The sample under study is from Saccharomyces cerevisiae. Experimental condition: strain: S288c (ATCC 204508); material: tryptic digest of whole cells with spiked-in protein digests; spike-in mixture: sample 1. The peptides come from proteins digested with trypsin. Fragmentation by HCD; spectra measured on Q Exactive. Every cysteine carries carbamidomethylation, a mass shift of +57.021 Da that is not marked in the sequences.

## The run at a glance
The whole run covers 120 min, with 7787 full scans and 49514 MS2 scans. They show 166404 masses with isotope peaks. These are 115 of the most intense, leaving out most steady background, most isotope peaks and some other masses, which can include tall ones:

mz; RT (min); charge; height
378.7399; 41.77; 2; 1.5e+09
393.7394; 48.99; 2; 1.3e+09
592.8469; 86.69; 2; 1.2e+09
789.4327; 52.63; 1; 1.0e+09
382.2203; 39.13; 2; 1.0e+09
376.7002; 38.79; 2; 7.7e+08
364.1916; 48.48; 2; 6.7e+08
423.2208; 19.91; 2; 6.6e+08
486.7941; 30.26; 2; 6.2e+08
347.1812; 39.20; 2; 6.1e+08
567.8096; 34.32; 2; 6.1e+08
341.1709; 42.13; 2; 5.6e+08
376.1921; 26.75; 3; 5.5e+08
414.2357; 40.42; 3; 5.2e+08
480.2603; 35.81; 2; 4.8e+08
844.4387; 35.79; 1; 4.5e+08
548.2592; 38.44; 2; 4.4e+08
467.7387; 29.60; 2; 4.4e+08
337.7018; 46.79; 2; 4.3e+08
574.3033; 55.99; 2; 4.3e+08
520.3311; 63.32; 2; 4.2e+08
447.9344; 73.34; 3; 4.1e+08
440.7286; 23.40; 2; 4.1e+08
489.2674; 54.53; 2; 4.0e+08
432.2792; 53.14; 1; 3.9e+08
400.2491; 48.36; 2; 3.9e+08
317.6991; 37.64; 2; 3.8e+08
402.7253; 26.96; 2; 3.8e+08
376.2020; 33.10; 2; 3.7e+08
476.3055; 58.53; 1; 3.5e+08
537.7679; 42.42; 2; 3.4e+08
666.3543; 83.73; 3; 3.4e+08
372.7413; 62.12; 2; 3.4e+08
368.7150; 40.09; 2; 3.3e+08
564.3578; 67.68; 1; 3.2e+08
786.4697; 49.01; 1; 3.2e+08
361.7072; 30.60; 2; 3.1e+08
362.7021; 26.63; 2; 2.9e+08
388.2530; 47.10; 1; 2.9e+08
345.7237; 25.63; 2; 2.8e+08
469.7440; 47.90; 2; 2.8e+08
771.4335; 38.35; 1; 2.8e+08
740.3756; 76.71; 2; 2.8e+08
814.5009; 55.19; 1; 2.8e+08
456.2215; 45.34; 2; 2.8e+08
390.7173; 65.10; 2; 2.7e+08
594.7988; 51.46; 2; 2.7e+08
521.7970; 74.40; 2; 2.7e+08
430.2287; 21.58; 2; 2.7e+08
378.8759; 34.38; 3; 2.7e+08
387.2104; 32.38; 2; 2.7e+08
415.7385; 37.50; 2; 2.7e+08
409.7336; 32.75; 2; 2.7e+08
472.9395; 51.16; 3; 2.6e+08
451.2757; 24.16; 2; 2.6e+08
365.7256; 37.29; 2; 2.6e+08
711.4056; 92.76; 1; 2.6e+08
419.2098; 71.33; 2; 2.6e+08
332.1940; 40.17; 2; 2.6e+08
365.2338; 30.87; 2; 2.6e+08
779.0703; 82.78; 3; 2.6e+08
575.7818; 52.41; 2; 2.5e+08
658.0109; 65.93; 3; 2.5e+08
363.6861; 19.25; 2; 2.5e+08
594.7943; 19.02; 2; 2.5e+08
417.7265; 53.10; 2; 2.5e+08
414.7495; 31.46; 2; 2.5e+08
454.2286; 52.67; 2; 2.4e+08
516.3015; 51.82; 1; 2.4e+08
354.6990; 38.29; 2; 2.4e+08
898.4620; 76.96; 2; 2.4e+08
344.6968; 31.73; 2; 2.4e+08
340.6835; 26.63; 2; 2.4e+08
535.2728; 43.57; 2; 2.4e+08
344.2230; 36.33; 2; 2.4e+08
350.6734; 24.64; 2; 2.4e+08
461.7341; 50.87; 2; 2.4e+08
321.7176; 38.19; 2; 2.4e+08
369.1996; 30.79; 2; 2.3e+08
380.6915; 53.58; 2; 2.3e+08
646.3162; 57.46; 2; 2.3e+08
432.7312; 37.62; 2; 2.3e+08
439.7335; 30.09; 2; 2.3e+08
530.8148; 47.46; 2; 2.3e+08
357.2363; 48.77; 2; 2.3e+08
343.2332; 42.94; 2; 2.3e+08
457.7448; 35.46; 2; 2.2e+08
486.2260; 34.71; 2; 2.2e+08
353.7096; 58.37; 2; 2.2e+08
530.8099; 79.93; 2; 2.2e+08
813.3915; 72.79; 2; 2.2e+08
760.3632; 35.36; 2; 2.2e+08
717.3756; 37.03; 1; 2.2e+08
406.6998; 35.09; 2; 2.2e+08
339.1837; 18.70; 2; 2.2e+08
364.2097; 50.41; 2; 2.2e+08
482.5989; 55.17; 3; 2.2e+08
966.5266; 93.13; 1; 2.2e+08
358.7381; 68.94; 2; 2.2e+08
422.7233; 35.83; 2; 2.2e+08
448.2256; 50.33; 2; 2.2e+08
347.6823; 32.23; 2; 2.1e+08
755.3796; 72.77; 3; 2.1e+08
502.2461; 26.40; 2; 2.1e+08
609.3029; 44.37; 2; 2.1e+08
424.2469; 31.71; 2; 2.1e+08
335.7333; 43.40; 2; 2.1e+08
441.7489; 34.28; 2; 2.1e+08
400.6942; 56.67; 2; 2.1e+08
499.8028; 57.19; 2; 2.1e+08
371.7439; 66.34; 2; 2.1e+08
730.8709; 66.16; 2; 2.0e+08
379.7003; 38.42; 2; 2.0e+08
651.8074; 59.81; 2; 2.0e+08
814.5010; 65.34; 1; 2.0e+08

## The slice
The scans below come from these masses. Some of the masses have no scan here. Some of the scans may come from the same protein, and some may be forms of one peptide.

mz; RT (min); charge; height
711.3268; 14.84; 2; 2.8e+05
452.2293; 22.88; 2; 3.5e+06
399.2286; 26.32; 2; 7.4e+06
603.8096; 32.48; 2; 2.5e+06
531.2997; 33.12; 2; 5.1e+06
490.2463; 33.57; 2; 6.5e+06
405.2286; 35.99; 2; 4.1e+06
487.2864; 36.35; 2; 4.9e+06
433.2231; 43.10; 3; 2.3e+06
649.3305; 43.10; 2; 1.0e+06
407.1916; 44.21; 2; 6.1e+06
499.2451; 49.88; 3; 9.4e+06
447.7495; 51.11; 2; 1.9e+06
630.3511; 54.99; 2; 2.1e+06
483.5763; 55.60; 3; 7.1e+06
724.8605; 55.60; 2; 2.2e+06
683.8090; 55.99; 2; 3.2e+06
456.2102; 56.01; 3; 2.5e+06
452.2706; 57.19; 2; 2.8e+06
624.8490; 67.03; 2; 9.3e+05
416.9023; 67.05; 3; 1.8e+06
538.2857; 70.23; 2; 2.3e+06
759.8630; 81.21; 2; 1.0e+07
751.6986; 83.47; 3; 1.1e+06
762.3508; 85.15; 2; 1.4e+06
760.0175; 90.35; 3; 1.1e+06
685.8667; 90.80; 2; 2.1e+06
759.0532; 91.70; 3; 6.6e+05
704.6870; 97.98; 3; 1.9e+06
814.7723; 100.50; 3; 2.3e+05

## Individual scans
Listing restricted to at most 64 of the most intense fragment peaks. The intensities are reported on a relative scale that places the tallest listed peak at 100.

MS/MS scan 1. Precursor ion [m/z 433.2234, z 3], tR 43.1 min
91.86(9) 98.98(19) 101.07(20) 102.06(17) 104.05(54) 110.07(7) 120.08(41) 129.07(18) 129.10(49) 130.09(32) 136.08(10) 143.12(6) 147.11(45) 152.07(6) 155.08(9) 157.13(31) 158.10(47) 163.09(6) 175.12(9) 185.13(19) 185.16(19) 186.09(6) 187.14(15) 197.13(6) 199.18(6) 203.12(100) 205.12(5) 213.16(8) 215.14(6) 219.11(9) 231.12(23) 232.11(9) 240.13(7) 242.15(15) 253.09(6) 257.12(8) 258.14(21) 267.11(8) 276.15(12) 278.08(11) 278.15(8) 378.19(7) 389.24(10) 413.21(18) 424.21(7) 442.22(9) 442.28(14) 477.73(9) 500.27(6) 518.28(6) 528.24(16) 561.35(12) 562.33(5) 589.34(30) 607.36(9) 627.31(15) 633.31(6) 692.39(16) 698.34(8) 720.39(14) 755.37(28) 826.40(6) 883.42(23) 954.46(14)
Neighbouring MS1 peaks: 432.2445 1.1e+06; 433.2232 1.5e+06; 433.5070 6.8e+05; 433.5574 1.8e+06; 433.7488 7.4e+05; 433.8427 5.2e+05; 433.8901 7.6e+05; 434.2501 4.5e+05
Call: MVLAGAGAVDHEK (0.99)
Peak assignments: 147.11 -> y1 | 276.15 -> y2 | 413.21 -> y3 | 528.24 -> y4 | 627.31 -> y5 | 698.34 -> y6 | 755.37 -> y7 | 378.19 -> y7²⁺ | 826.40 -> y8 | 883.42 -> y9 | 442.22 -> y9²⁺ | 954.46 -> y10 | 477.73 -> y10²⁺ | 231.12 -> b2 | 129.10 -> y1-H2O | 130.09 -> y1-NH3 | 258.14 -> y2-H2O | 203.12 -> a2 | 101.07 -> internal AG-CO | 129.07 -> internal AG | 157.13 -> internal LA-CO | 185.13 -> internal LA | 185.16 -> internal VL-CO | 186.09 -> internal GAG | 213.16 -> internal VL | 242.15 -> internal LAG | 253.09 -> internal DH | 257.12 -> internal AGAG | 267.11 -> internal HE | 102.06 -> E immonium | 104.05 -> M immonium | 110.07 -> H immonium

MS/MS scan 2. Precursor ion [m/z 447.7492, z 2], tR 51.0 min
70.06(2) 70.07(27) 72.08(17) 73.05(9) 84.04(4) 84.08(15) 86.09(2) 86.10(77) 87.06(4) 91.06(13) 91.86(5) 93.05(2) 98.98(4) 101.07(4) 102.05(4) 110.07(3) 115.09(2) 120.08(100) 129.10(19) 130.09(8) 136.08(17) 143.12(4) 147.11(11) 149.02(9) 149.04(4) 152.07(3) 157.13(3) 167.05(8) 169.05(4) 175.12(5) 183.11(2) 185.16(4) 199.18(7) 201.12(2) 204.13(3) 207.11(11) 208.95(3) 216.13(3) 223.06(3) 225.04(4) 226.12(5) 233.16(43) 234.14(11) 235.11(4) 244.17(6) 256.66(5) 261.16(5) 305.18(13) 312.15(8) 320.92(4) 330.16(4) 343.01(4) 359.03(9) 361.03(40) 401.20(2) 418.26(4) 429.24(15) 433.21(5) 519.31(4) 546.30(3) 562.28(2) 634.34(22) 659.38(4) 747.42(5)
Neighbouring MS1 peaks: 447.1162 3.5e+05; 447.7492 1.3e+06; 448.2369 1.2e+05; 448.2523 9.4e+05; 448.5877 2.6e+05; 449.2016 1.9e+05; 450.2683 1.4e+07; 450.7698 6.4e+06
Call: FLDTIASK (0.99)
Peak assignments: 147.11 -> y1 | 234.14 -> y2 | 305.18 -> y3 | 418.26 -> y4 | 519.31 -> y5 | 634.34 -> y6 | 747.42 -> y7 | 261.16 -> b2 | 129.10 -> y1-H2O | 130.09 -> y1-NH3 | 216.13 -> y2-H2O | 201.12 -> y4-NH3²⁺ | 233.16 -> a2 | 312.15 -> internal LDT-H2O | 330.16 -> internal LDT | 401.20 -> internal DTIA | 84.08 -> K-NH3 immonium | 86.10 -> L/I immonium | 120.08 -> F immonium

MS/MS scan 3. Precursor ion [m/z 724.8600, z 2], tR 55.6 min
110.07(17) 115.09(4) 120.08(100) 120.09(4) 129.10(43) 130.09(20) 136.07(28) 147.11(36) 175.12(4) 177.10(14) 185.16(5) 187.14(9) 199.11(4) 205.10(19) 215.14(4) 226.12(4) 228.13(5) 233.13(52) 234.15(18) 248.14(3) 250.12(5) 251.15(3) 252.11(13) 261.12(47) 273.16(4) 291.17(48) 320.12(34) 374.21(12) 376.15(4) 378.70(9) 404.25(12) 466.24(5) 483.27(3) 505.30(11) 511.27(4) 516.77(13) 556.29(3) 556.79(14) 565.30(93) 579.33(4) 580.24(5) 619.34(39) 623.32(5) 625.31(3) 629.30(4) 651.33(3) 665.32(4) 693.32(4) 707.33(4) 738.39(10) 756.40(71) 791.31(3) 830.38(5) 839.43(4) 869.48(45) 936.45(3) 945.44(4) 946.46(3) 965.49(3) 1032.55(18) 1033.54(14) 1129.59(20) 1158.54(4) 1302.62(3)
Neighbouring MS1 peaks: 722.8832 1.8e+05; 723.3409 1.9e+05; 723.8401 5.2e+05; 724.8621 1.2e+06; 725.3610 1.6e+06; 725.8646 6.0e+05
Call: FGDPYLHNTIGSK (0.99)
Peak assignments: 147.11 -> y1 | 234.15 -> y2 | 291.17 -> y3 | 404.25 -> y4 | 505.30 -> y5 | 619.34 -> y6 | 756.40 -> y7 | 378.70 -> y7²⁺ | 869.48 -> y8 | 1032.55 -> y9 | 516.77 -> y9²⁺ | 1129.59 -> y10 | 565.30 -> y10²⁺ | 651.33 -> y12²⁺ | 205.10 -> b2 | 320.12 -> b3 | 580.24 -> b5 | 693.32 -> b6 | 830.38 -> b7 | 1158.54 -> b10 | 1302.62 -> b12 | 129.10 -> y1-H2O | 130.09 -> y1-NH3 | 273.16 -> y3-H2O | 738.39 -> y7-H2O | 556.29 -> y10-H2O²⁺ | 556.79 -> y10-NH3²⁺ | 177.10 -> a2 | 665.32 -> a6 | 187.14 -> internal TI-CO | 215.14 -> internal TI | 233.13 -> internal PY-CO | 251.15 -> internal LH | 252.11 -> internal HN | 261.12 -> internal PY | 374.21 -> internal PYL | 376.15 -> internal DPY | 466.24 -> internal LHNT | 511.27 -> internal PYLH | 625.31 -> internal PYLHN | 110.07 -> H immonium | 120.08 -> F immonium | 136.07 -> Y immonium

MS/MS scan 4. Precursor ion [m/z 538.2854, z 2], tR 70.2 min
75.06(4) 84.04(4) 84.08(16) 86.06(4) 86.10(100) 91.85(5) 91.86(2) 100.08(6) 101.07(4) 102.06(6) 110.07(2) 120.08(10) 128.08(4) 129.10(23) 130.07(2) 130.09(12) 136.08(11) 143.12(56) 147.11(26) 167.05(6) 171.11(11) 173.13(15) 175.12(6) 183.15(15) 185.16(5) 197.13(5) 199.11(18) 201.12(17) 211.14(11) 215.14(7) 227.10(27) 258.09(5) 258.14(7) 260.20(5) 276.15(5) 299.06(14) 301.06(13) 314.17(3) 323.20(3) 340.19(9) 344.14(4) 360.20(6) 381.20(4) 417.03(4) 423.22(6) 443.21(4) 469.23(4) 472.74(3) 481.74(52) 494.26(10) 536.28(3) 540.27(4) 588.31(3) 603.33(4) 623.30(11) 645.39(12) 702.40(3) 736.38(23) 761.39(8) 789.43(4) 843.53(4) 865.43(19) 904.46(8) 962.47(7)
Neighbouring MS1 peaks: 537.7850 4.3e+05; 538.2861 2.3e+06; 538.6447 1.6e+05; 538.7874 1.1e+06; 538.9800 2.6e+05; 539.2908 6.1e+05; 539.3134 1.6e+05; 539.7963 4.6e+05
Call: LPEIEAFEK (0.99)
Peak assignments: 147.11 -> y1 | 276.15 -> y2 | 423.22 -> y3 | 494.26 -> y4 | 623.30 -> y5 | 736.38 -> y6 | 865.43 -> y7 | 962.47 -> y8 | 481.74 -> y8²⁺ | 211.14 -> b2 | 340.19 -> b3 | 129.10 -> y1-H2O | 130.09 -> y1-NH3 | 258.14 -> y2-H2O | 472.74 -> y8-H2O²⁺ | 183.15 -> a2 | 199.11 -> internal PE-CO | 227.10 -> internal PE | 314.17 -> internal IEA | 443.21 -> internal EIEA | 469.23 -> internal PEIE | 540.27 -> internal PEIEA | 84.04 -> E-H2O immonium | 84.08 -> K-NH3 immonium | 86.10 -> L/I immonium | 102.06 -> E immonium | 120.08 -> F immonium

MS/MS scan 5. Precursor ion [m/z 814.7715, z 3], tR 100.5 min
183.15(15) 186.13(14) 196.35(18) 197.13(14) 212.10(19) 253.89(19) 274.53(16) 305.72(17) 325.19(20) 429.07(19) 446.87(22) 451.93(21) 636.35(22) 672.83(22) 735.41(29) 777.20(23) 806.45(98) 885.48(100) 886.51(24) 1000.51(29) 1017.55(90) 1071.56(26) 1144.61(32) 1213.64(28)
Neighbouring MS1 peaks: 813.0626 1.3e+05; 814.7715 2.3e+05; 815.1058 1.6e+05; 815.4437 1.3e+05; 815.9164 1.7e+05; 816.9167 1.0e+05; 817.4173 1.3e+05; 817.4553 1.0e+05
Call: SAINHIVAPNLVNVDPNLLWDK (0.90)
Peak assignments: 885.48 -> y7 | 1000.51 -> y8 | 1213.64 -> y10 | 636.35 -> b6 | 735.41 -> b7 | 806.45 -> b8 | 1017.55 -> b10 | 212.10 -> internal PN | 325.19 -> internal PNL

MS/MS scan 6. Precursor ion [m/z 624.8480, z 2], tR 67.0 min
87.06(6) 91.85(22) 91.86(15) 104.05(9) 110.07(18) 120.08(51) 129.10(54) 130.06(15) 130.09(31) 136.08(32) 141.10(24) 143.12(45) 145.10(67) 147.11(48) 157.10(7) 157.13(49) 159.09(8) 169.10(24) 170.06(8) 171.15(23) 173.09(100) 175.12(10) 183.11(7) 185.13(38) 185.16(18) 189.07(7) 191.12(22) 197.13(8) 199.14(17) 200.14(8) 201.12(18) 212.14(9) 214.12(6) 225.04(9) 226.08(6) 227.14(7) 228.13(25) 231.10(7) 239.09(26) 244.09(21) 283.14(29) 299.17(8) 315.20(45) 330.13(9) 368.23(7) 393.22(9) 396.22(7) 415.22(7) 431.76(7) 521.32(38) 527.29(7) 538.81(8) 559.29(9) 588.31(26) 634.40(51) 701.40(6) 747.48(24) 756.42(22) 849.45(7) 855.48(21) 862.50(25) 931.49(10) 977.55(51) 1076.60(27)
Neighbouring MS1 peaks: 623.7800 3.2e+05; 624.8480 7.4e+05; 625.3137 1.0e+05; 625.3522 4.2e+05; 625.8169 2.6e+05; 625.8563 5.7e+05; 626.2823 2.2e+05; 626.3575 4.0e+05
Call: TAVDDIIAFRK (0.99)
Peak assignments: 147.11 -> y1 | 521.32 -> y4 | 634.40 -> y5 | 747.48 -> y6 | 862.50 -> y7 | 431.76 -> y7²⁺ | 977.55 -> y8 | 1076.60 -> y9 | 538.81 -> y9²⁺ | 173.09 -> b2 | 129.10 -> y1-H2O | 130.09 -> y1-NH3 | 145.10 -> a2 | 330.13 -> internal VDD | 120.08 -> F immonium

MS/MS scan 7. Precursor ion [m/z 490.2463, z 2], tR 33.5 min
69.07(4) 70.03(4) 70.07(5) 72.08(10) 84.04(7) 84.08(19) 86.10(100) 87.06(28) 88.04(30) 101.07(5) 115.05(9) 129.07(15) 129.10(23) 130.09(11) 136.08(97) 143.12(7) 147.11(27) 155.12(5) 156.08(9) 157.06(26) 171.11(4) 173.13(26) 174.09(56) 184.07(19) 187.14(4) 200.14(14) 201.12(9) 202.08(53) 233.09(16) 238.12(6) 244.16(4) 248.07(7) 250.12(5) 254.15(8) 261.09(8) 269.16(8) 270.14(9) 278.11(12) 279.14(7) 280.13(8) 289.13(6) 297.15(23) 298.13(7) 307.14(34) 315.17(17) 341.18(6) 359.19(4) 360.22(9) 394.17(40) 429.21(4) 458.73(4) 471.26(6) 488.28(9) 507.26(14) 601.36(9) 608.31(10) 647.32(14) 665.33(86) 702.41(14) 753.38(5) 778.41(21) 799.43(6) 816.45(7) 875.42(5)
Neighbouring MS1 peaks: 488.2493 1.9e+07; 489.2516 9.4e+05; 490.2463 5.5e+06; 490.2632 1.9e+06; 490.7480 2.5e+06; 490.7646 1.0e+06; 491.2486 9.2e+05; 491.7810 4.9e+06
Call: NSIGTLSCK (0.99)
Peak assignments: 147.11 -> y1 | 307.14 -> y2 | 394.17 -> y3 | 507.26 -> y4 | 608.31 -> y5 | 665.33 -> y6 | 778.41 -> y7 | 202.08 -> b2 | 315.17 -> b3 | 129.10 -> y1-H2O | 130.09 -> y1-NH3 | 289.13 -> y2-H2O | 647.32 -> y6-H2O | 184.07 -> b2-H2O | 297.15 -> b3-H2O | 87.06 -> a1 | 174.09 -> a2 | 143.12 -> internal IG-CO | 171.11 -> internal IG | 173.13 -> internal SI-CO | 201.12 -> internal SI | 248.07 -> internal SC | 359.19 -> internal SIGT | 84.08 -> K-NH3 immonium | 86.10 -> L/I immonium

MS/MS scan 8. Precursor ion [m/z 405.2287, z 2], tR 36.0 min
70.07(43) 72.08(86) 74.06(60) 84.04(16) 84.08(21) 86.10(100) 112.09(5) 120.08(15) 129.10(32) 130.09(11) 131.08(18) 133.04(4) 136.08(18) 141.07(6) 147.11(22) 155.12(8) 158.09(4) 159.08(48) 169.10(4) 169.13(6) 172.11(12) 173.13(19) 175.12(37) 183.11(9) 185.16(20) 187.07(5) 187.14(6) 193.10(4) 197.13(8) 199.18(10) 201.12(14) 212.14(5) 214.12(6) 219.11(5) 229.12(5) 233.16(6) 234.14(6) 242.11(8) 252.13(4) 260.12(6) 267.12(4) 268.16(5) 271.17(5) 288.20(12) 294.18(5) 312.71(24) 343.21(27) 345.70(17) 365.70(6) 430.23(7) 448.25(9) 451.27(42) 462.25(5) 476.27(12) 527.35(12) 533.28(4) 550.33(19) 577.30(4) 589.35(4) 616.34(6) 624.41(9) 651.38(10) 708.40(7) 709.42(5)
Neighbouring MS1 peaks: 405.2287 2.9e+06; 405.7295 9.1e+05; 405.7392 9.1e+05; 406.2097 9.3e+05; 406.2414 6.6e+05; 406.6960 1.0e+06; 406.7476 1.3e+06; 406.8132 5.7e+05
Call: TGTVYLR (0.99)
Peak assignments: 175.12 -> y1 | 288.20 -> y2 | 451.27 -> y3 | 550.33 -> y4 | 651.38 -> y5 | 708.40 -> y6 | 159.08 -> b2 | 260.12 -> b3 | 158.09 -> y1-NH3 | 271.17 -> y2-NH3 | 345.70 -> y6-H2O²⁺ | 141.07 -> b2-H2O | 242.11 -> b3-H2O | 74.06 -> a1 | 131.08 -> a2 | 173.13 -> internal TV-CO | 183.11 -> internal TV-H2O | 201.12 -> internal TV | 72.08 -> V immonium | 86.10 -> L/I immonium | 112.09 -> R-NH3 immonium | 136.08 -> Y immonium

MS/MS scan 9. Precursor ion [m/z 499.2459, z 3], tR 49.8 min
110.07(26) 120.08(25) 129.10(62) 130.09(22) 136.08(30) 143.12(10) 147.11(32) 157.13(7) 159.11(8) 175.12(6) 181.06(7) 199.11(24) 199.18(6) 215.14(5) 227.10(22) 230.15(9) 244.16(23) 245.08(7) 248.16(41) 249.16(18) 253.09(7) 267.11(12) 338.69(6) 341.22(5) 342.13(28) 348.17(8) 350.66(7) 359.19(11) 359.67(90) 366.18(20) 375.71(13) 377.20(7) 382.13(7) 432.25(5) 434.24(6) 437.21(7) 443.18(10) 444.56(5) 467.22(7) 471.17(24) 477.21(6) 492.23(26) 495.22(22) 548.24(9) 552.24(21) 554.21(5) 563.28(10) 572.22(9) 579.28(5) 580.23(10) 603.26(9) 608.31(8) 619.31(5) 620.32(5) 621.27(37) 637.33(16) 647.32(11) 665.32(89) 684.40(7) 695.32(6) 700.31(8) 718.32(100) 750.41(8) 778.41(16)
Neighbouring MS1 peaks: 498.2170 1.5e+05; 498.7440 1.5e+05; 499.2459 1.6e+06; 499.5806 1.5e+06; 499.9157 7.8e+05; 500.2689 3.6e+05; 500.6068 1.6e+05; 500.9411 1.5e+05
Call: LDHELGIPEDETK (0.99)
Peak assignments: 147.11 -> y1 | 248.16 -> y2 | 377.20 -> y3 | 492.23 -> y4 | 621.27 -> y5 | 718.32 -> y6 | 359.67 -> y6²⁺ | 366.18 -> b3 | 495.22 -> b4 | 608.31 -> b5 | 665.32 -> b6 | 778.41 -> b7 | 129.10 -> y1-H2O | 130.09 -> y1-NH3 | 230.15 -> y2-H2O | 359.19 -> y3-H2O | 603.26 -> y5-H2O | 700.31 -> y6-H2O | 350.66 -> y6-H2O²⁺ | 348.17 -> b3-H2O | 477.21 -> b4-H2O | 467.22 -> a4 | 637.33 -> a6 | 750.41 -> a7 | 199.11 -> internal PE-CO | 227.10 -> internal PE | 245.08 -> internal ED | 253.09 -> internal DH | 267.11 -> internal HE | 342.13 -> internal PED | 382.13 -> internal DHE | 437.21 -> internal HELG | 471.17 -> internal PEDE | 572.22 -> internal PEDET | 110.07 -> H immonium

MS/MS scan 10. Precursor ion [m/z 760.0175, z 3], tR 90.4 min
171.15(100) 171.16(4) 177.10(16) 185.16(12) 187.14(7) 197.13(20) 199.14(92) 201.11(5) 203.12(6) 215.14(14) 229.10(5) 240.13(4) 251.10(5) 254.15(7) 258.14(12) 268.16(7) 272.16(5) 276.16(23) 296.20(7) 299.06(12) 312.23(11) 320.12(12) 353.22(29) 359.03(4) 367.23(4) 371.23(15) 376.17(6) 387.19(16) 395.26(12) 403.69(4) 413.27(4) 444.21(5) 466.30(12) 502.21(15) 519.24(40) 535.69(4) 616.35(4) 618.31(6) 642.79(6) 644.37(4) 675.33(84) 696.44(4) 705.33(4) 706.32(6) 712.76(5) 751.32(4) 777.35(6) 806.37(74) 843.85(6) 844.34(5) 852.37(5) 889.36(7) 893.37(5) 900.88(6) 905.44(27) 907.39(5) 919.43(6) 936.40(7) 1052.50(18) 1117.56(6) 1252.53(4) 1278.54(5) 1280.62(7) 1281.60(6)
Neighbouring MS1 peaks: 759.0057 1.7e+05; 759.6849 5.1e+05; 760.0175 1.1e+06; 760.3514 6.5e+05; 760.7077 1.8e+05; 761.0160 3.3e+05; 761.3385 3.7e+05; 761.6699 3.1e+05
Call: none found

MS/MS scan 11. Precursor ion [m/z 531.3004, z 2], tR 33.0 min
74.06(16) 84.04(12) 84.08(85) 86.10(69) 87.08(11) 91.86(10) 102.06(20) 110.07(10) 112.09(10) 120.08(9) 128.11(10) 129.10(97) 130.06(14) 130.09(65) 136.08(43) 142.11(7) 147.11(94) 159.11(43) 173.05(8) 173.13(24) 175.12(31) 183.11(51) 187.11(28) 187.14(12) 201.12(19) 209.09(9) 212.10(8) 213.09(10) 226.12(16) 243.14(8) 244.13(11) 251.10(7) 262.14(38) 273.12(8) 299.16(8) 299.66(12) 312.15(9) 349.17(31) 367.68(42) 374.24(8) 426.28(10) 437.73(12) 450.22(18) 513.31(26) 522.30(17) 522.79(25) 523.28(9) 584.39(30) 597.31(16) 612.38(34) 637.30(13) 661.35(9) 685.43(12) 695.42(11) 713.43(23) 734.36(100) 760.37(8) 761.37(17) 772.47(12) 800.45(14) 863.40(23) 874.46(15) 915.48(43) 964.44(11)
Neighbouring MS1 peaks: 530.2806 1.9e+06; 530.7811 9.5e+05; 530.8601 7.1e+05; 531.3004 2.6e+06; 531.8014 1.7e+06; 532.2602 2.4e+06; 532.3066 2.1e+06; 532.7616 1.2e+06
Call: RGVLSVTSDK (0.99)
Peak assignments: 147.11 -> y1 | 262.14 -> y2 | 349.17 -> y3 | 450.22 -> y4 | 426.28 -> b4 | 513.31 -> b5 | 612.38 -> b6 | 713.43 -> b7 | 915.48 -> b9 | 129.10 -> y1-H2O | 130.09 -> y1-NH3 | 244.13 -> y2-H2O | 695.42 -> b7-H2O | 584.39 -> a6 | 522.30 -> precursor-H2O²⁺ | 522.79 -> precursor-NH3²⁺ | 74.06 -> T immonium | 84.08 -> K-NH3 immonium | 86.10 -> L/I immonium | 112.09 -> R-NH3 immonium

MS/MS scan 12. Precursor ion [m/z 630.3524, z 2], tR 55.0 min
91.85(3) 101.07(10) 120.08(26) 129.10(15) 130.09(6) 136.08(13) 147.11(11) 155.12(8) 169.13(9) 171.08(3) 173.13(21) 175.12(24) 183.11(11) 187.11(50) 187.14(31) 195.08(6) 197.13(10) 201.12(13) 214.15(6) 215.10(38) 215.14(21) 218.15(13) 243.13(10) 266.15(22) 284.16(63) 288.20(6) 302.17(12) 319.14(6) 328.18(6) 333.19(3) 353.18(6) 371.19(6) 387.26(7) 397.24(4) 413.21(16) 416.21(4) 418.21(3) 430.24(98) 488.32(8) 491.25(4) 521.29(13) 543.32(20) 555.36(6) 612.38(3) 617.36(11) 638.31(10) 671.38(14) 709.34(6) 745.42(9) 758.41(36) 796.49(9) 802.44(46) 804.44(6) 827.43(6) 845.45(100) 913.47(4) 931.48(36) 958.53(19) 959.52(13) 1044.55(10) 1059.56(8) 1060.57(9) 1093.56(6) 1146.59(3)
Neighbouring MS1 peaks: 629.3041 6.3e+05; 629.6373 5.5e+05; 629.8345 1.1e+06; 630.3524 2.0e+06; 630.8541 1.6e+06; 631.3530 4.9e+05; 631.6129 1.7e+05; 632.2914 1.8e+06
Call: LSTISSQIPGTR (0.99)
Peak assignments: 175.12 -> y1 | 333.19 -> y3 | 430.24 -> y4 | 543.32 -> y5 | 671.38 -> y6 | 758.41 -> y7 | 845.45 -> y8 | 958.53 -> y9 | 201.12 -> b2 | 302.17 -> b3 | 413.21 -> y4-NH3 | 827.43 -> y8-H2O | 521.29 -> y10-H2O²⁺ | 183.11 -> b2-H2O | 284.16 -> b3-H2O | 397.24 -> b4-H2O | 173.13 -> a2 | 187.14 -> internal TI-CO | 197.13 -> internal TI-H2O | 215.14 -> internal TI | 416.21 -> internal ISSQ | 101.07 -> Q immonium

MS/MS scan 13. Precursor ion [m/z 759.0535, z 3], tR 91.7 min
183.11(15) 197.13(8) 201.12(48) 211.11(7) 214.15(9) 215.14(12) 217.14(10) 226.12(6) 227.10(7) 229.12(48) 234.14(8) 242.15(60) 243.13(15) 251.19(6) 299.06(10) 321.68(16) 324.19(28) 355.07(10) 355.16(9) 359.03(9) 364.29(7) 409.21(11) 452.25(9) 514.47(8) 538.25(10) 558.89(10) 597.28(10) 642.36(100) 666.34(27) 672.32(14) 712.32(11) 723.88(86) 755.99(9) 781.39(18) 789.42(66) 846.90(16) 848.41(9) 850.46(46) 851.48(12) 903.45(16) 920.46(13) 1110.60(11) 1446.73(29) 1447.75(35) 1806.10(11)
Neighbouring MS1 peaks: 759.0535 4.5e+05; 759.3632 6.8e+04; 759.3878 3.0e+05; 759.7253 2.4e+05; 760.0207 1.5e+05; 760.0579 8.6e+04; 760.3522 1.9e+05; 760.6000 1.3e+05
Call: EVIQIMDPEQEIALKEFDK (0.99)
Peak assignments: 409.21 -> y3 | 538.25 -> y4 | 666.34 -> y5 | 850.46 -> y7 | 1446.73 -> y12 | 723.88 -> y12²⁺ | 781.39 -> y13²⁺ | 846.90 -> y14²⁺ | 903.45 -> y15²⁺ | 229.12 -> b2 | 211.11 -> b2-H2O | 324.19 -> b3-H2O | 452.25 -> b4-H2O | 201.12 -> a2 | 214.15 -> internal IQ-CO | 215.14 -> internal EI-CO | 227.10 -> internal PE | 242.15 -> internal IQ | 243.13 -> internal EI | 355.16 -> internal PEQ | 597.28 -> internal PEQEI

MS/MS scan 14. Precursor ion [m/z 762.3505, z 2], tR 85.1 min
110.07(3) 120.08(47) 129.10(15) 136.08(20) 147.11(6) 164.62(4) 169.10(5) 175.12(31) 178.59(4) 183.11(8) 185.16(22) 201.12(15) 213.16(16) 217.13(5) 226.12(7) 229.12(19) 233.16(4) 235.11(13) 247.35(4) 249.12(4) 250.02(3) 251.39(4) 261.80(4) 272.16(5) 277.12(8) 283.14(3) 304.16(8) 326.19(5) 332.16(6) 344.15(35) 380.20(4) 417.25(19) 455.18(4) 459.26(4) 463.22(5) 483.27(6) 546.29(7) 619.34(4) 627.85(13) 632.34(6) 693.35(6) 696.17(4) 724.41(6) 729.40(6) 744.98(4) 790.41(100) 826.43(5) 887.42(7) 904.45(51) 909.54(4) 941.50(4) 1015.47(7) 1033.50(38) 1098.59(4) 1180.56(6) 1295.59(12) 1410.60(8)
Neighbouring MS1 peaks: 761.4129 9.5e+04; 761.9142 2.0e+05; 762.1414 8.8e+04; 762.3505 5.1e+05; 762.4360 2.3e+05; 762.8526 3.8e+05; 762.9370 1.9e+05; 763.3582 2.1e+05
Call: LDDFENPFEIER (0.99)
Peak assignments: 175.12 -> y1 | 304.16 -> y2 | 417.25 -> y3 | 546.29 -> y4 | 693.35 -> y5 | 790.41 -> y6 | 904.45 -> y7 | 1033.50 -> y8 | 1180.56 -> y9 | 1295.59 -> y10 | 1410.60 -> y11 | 229.12 -> b2 | 344.15 -> b3 | 887.42 -> y7-NH3 | 1015.47 -> y8-H2O | 201.12 -> a2 | 249.12 -> internal FE-CO | 277.12 -> internal FE | 120.08 -> F immonium

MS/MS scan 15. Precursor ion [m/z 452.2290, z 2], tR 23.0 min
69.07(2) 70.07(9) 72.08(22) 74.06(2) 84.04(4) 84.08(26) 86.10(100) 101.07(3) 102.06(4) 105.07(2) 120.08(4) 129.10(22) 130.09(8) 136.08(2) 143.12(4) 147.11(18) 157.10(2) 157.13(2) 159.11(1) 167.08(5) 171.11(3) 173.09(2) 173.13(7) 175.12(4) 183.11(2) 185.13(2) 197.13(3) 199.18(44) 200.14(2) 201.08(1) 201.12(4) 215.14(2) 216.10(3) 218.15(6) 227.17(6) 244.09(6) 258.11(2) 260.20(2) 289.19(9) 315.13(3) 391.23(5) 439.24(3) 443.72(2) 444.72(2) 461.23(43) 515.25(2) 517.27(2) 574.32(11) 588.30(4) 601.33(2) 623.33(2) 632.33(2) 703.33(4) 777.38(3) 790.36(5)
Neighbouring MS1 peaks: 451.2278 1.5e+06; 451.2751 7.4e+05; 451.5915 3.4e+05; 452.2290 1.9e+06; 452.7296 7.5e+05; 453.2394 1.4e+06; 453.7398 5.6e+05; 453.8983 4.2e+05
Call: ISDAEVNR (0.99)
Peak assignments: 175.12 -> y1 | 517.27 -> y4 | 588.30 -> y5 | 703.33 -> y6 | 790.36 -> y7 | 201.12 -> b2 | 183.11 -> b2-H2O | 173.13 -> a2 | 72.08 -> V immonium | 84.04 -> E-H2O immonium | 86.10 -> L/I immonium | 102.06 -> E immonium

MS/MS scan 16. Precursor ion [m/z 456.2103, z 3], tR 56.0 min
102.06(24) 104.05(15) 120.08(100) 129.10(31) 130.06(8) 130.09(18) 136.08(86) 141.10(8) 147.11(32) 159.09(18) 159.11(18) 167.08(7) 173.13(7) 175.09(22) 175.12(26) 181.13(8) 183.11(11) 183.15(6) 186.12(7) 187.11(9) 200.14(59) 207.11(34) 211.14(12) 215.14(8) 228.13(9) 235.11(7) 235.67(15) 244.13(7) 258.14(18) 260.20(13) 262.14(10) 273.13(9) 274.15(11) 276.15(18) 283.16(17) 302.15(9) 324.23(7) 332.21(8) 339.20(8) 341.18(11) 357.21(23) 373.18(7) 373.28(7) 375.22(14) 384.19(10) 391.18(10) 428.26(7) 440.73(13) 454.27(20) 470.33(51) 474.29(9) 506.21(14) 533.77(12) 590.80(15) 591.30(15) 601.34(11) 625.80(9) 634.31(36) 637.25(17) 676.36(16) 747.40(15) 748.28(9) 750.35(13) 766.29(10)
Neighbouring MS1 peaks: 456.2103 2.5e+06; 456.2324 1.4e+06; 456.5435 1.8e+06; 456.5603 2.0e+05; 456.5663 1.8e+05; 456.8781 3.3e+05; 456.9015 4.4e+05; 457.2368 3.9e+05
Call: KDLPFEMDDEK (0.99)
Peak assignments: 147.11 -> y1 | 276.15 -> y2 | 391.18 -> y3 | 506.21 -> y4 | 637.25 -> y5 | 766.29 -> y6 | 244.13 -> b2 | 357.21 -> b3 | 454.27 -> b4 | 601.34 -> b5 | 129.10 -> y1-H2O | 130.09 -> y1-NH3 | 258.14 -> y2-H2O | 748.28 -> y6-H2O | 339.20 -> b3-H2O | 102.06 -> E immonium | 104.05 -> M immonium | 120.08 -> F immonium

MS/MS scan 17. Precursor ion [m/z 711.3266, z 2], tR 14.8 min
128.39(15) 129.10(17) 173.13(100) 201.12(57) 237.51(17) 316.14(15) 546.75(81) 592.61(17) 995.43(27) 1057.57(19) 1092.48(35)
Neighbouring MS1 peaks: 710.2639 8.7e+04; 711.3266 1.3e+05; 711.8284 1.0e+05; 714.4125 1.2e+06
Call: TVEPSSSNNSASNK (0.60)
Peak assignments: 995.43 -> y10 | 1092.48 -> y11 | 546.75 -> y11²⁺ | 201.12 -> b2 | 129.10 -> y1-H2O | 173.13 -> a2

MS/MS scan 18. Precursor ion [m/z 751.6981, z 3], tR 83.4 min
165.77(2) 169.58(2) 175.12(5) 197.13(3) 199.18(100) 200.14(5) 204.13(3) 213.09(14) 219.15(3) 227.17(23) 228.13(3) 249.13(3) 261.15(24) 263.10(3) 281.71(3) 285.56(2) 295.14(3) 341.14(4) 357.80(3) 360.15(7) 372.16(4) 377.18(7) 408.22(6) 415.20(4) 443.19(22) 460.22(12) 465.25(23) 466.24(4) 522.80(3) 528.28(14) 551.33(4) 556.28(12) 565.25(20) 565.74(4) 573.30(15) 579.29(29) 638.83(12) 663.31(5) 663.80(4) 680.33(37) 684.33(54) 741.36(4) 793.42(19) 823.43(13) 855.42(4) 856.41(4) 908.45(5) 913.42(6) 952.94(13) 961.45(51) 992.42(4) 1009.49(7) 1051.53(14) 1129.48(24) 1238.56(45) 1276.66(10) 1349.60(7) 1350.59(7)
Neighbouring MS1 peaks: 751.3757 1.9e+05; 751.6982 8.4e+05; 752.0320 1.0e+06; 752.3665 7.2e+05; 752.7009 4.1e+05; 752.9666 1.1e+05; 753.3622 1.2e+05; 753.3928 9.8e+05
Call: not identified

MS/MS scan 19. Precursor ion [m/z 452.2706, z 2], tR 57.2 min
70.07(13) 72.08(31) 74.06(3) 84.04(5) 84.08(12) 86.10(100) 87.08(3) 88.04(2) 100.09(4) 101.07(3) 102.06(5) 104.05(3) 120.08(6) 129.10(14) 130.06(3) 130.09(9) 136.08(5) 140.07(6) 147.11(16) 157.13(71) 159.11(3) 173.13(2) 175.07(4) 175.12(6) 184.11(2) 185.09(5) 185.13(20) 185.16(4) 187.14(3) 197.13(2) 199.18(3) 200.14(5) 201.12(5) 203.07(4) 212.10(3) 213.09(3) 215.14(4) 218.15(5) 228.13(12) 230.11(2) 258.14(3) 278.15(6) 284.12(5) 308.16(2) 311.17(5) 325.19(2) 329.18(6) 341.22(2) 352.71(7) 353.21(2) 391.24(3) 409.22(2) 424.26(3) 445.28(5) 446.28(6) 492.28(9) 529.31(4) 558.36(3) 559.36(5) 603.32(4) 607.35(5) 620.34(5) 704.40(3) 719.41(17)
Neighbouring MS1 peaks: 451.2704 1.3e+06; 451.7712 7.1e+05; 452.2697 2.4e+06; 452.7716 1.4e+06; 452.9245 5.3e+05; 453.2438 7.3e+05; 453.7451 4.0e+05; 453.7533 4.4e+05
Call: AIVQTLMK (0.99)
Peak assignments: 147.11 -> y1 | 278.15 -> y2 | 391.24 -> y3 | 492.28 -> y4 | 620.34 -> y5 | 719.41 -> y6 | 185.13 -> b2 | 129.10 -> y1-H2O | 130.09 -> y1-NH3 | 603.32 -> y5-NH3 | 157.13 -> a2 | 187.14 -> internal TL-CO | 197.13 -> internal TL-H2O | 200.14 -> internal VQ-CO | 212.10 -> internal QT-H2O | 215.14 -> internal TL | 228.13 -> internal VQ | 230.11 -> internal QT | 311.17 -> internal VQT-H2O | 329.18 -> internal VQT | 341.22 -> internal IVQ | 72.08 -> V immonium | 74.06 -> T immonium | 84.04 -> Q-NH3 immonium | 84.08 -> K-NH3 immonium | 86.10 -> L/I immonium | 101.07 -> Q immonium | 104.05 -> M immonium

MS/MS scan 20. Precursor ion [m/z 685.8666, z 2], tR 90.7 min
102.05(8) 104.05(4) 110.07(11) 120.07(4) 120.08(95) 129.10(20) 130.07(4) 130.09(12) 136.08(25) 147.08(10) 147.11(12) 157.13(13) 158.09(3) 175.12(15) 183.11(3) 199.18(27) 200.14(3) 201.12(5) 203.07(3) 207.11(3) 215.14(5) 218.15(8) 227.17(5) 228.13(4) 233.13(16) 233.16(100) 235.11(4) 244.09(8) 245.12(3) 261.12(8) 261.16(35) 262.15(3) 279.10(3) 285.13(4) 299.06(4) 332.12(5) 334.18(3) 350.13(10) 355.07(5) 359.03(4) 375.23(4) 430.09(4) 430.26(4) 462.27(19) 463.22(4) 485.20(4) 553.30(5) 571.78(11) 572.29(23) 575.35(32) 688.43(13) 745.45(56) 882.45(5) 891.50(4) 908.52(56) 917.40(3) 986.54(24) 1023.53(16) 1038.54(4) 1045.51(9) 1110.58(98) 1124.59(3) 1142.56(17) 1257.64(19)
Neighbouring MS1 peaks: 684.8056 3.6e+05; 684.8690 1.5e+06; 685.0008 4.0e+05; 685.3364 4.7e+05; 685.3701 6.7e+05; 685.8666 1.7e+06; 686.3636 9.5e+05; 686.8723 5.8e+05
Call: IFSDYGLLSLSR (0.99)
Peak assignments: 175.12 -> y1 | 262.15 -> y2 | 375.23 -> y3 | 462.27 -> y4 | 575.35 -> y5 | 688.43 -> y6 | 745.45 -> y7 | 908.52 -> y8 | 1023.53 -> y9 | 1110.58 -> y10 | 1257.64 -> y11 | 261.16 -> b2 | 463.22 -> b4 | 158.09 -> y1-NH3 | 245.12 -> y2-NH3 | 891.50 -> y8-NH3 | 233.16 -> a2 | 183.11 -> internal LS-H2O | 199.18 -> internal LL-CO | 201.12 -> internal LS | 203.07 -> internal SD | 207.11 -> internal FS-CO | 227.17 -> internal LL | 235.11 -> internal FS | 279.10 -> internal DY | 332.12 -> internal FSD-H2O | 334.18 -> internal YGL | 350.13 -> internal FSD | 120.08 -> F immonium | 136.08 -> Y immonium

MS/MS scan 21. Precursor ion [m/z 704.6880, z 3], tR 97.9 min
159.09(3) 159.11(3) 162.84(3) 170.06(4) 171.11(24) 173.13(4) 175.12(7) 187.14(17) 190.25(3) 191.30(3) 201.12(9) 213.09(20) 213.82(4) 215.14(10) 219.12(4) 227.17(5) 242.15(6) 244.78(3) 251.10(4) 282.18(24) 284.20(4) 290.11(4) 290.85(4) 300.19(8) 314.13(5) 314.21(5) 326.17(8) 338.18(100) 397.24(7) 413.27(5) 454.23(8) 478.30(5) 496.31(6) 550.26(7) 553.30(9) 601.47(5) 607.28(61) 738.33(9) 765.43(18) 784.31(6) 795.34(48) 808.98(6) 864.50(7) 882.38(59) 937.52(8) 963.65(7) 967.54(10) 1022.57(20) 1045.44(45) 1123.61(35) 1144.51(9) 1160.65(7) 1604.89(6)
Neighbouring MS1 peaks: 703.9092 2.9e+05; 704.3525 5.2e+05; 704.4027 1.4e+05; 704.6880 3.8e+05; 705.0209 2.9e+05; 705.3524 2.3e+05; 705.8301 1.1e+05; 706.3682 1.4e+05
Call: none found

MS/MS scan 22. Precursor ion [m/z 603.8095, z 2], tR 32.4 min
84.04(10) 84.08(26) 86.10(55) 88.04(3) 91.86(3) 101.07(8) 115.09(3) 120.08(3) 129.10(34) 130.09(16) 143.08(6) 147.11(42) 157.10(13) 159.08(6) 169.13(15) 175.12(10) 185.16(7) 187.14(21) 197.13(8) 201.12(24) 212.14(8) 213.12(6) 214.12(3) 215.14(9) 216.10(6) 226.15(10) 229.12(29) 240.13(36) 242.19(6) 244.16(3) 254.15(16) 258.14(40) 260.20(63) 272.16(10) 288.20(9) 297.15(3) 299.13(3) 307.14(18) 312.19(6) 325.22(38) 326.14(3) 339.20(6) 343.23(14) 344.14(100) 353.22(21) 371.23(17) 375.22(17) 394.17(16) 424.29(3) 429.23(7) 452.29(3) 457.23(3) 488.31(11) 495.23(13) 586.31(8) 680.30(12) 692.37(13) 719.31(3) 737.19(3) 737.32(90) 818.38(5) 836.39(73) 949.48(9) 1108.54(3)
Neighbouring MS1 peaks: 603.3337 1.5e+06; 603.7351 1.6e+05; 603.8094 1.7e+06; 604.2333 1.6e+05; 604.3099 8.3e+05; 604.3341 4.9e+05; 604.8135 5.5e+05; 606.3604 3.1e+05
Call: VGTIVGGQTSCK (0.99)
Peak assignments: 147.11 -> y1 | 307.14 -> y2 | 394.17 -> y3 | 495.23 -> y4 | 680.30 -> y6 | 737.32 -> y7 | 836.39 -> y8 | 949.48 -> y9 | 157.10 -> b2 | 258.14 -> b3 | 371.23 -> b4 | 130.09 -> y1-NH3 | 719.31 -> y7-H2O | 818.38 -> y8-H2O | 240.13 -> b3-H2O | 353.22 -> b4-H2O | 452.29 -> b5-H2O | 129.10 -> a2 | 343.23 -> a4 | 159.08 -> internal GT | 187.14 -> internal TI-CO | 197.13 -> internal TI-H2O | 214.12 -> internal VGG | 215.14 -> internal TI | 254.15 -> internal GTI-H2O | 272.16 -> internal GTI | 84.04 -> Q-NH3 immonium | 84.08 -> K-NH3 immonium | 86.10 -> L/I immonium | 101.07 -> Q immonium

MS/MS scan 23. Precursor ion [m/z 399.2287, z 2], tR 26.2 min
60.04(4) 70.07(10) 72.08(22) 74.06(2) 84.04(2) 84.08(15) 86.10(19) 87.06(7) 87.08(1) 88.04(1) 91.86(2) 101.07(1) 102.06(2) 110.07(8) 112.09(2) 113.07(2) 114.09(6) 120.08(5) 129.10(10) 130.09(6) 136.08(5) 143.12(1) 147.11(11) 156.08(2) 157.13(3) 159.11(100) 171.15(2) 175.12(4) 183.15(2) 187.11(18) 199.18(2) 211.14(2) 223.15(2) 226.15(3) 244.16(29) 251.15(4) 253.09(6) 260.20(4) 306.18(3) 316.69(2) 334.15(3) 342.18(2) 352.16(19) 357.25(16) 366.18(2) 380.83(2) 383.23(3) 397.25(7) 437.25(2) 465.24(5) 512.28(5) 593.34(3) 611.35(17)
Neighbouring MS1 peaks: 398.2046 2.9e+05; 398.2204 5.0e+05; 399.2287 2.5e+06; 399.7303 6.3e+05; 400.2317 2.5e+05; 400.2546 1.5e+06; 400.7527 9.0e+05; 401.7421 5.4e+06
Call: SVVDHIK (0.99)
Peak assignments: 147.11 -> y1 | 260.20 -> y2 | 397.25 -> y3 | 512.28 -> y4 | 611.35 -> y5 | 306.18 -> y5²⁺ | 187.11 -> b2 | 129.10 -> y1-H2O | 130.09 -> y1-NH3 | 593.34 -> y5-H2O | 60.04 -> a1 | 159.11 -> a2 | 223.15 -> internal HI-CO | 251.15 -> internal HI | 253.09 -> internal DH | 352.16 -> internal VDH | 366.18 -> internal DHI | 465.24 -> internal VDHI | 72.08 -> V immonium | 84.08 -> K-NH3 immonium | 86.10 -> L/I immonium | 88.04 -> D immonium | 110.07 -> H immonium

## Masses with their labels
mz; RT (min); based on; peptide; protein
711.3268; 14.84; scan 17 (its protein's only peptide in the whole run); TVEPSSSNNSASNK (uncertain); SET3, if the peptide is right (rests on one peptide)
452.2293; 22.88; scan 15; ISDAEVNR; MAS1
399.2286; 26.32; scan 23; SVVDHIK; FSH1
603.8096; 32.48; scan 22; VGTIVGGQTSCK; TYR1
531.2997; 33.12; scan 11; RGVLSVTSDK; YGP1
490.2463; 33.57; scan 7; NSIGTLSCK; ELF1
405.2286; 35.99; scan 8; TGTVYLR; NFU1
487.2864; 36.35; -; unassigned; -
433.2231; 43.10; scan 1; MVLAGAGAVDHEK; MAS1
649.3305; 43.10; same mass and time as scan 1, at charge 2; MVLAGAGAVDHEK; MAS1
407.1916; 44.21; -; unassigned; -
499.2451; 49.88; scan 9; LDHELGIPEDETK; IDI1
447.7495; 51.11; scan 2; FLDTIASK; SWD2
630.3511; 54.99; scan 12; LSTISSQIPGTR; MAS1
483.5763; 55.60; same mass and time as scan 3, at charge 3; FGDPYLHNTIGSK; GET4
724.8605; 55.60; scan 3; FGDPYLHNTIGSK; GET4
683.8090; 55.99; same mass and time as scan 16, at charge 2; KDLPFEMDDEK; FSH1
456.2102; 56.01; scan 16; KDLPFEMDDEK; FSH1
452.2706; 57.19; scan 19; AIVQTLMK; APL5
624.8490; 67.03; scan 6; TAVDDIIAFRK; YBR056W
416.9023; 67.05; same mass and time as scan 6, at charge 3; TAVDDIIAFRK; YBR056W
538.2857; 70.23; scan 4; LPEIEAFEK; TYR1
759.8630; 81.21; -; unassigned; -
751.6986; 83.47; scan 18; unassigned; -
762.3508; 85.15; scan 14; LDDFENPFEIER; APL5
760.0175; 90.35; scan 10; unassigned; -
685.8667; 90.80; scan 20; IFSDYGLLSLSR; CWH41
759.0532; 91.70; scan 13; EVIQIMDPEQEIALKEFDK; NFU1
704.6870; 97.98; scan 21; unassigned; -
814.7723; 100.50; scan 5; SAINHIVAPNLVNVDPNLLWDK; UBP7

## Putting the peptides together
- Scans 1, 12 and 15: 3 peptides of Mitochondrial-processing peptidase subunit beta (MAS1, P10507). These scans cover residues 16-27, 208-220 and 368-375 of its 462 residues.
- Scans 4 and 22: 2 peptides of Prephenate dehydrogenase [NADP(+)] (TYR1, P20049). These scans cover residues 98-118 of its 452 residues.
- Scans 8 and 13: 2 peptides of NifU-like protein, mitochondrial (NFU1, P32860). These scans cover residues 185-191 and 223-241 of its 256 residues.
- Scans 14 and 19: 2 peptides of AP-3 complex subunit delta (APL5, Q08951). These scans cover residues 386-393 and 710-721 of its 932 residues.
- Scans 16 and 23: 2 peptides of Family of serine hydrolases 1 (FSH1, P38777). These scans cover residues 51-61 and 92-98 of its 243 residues.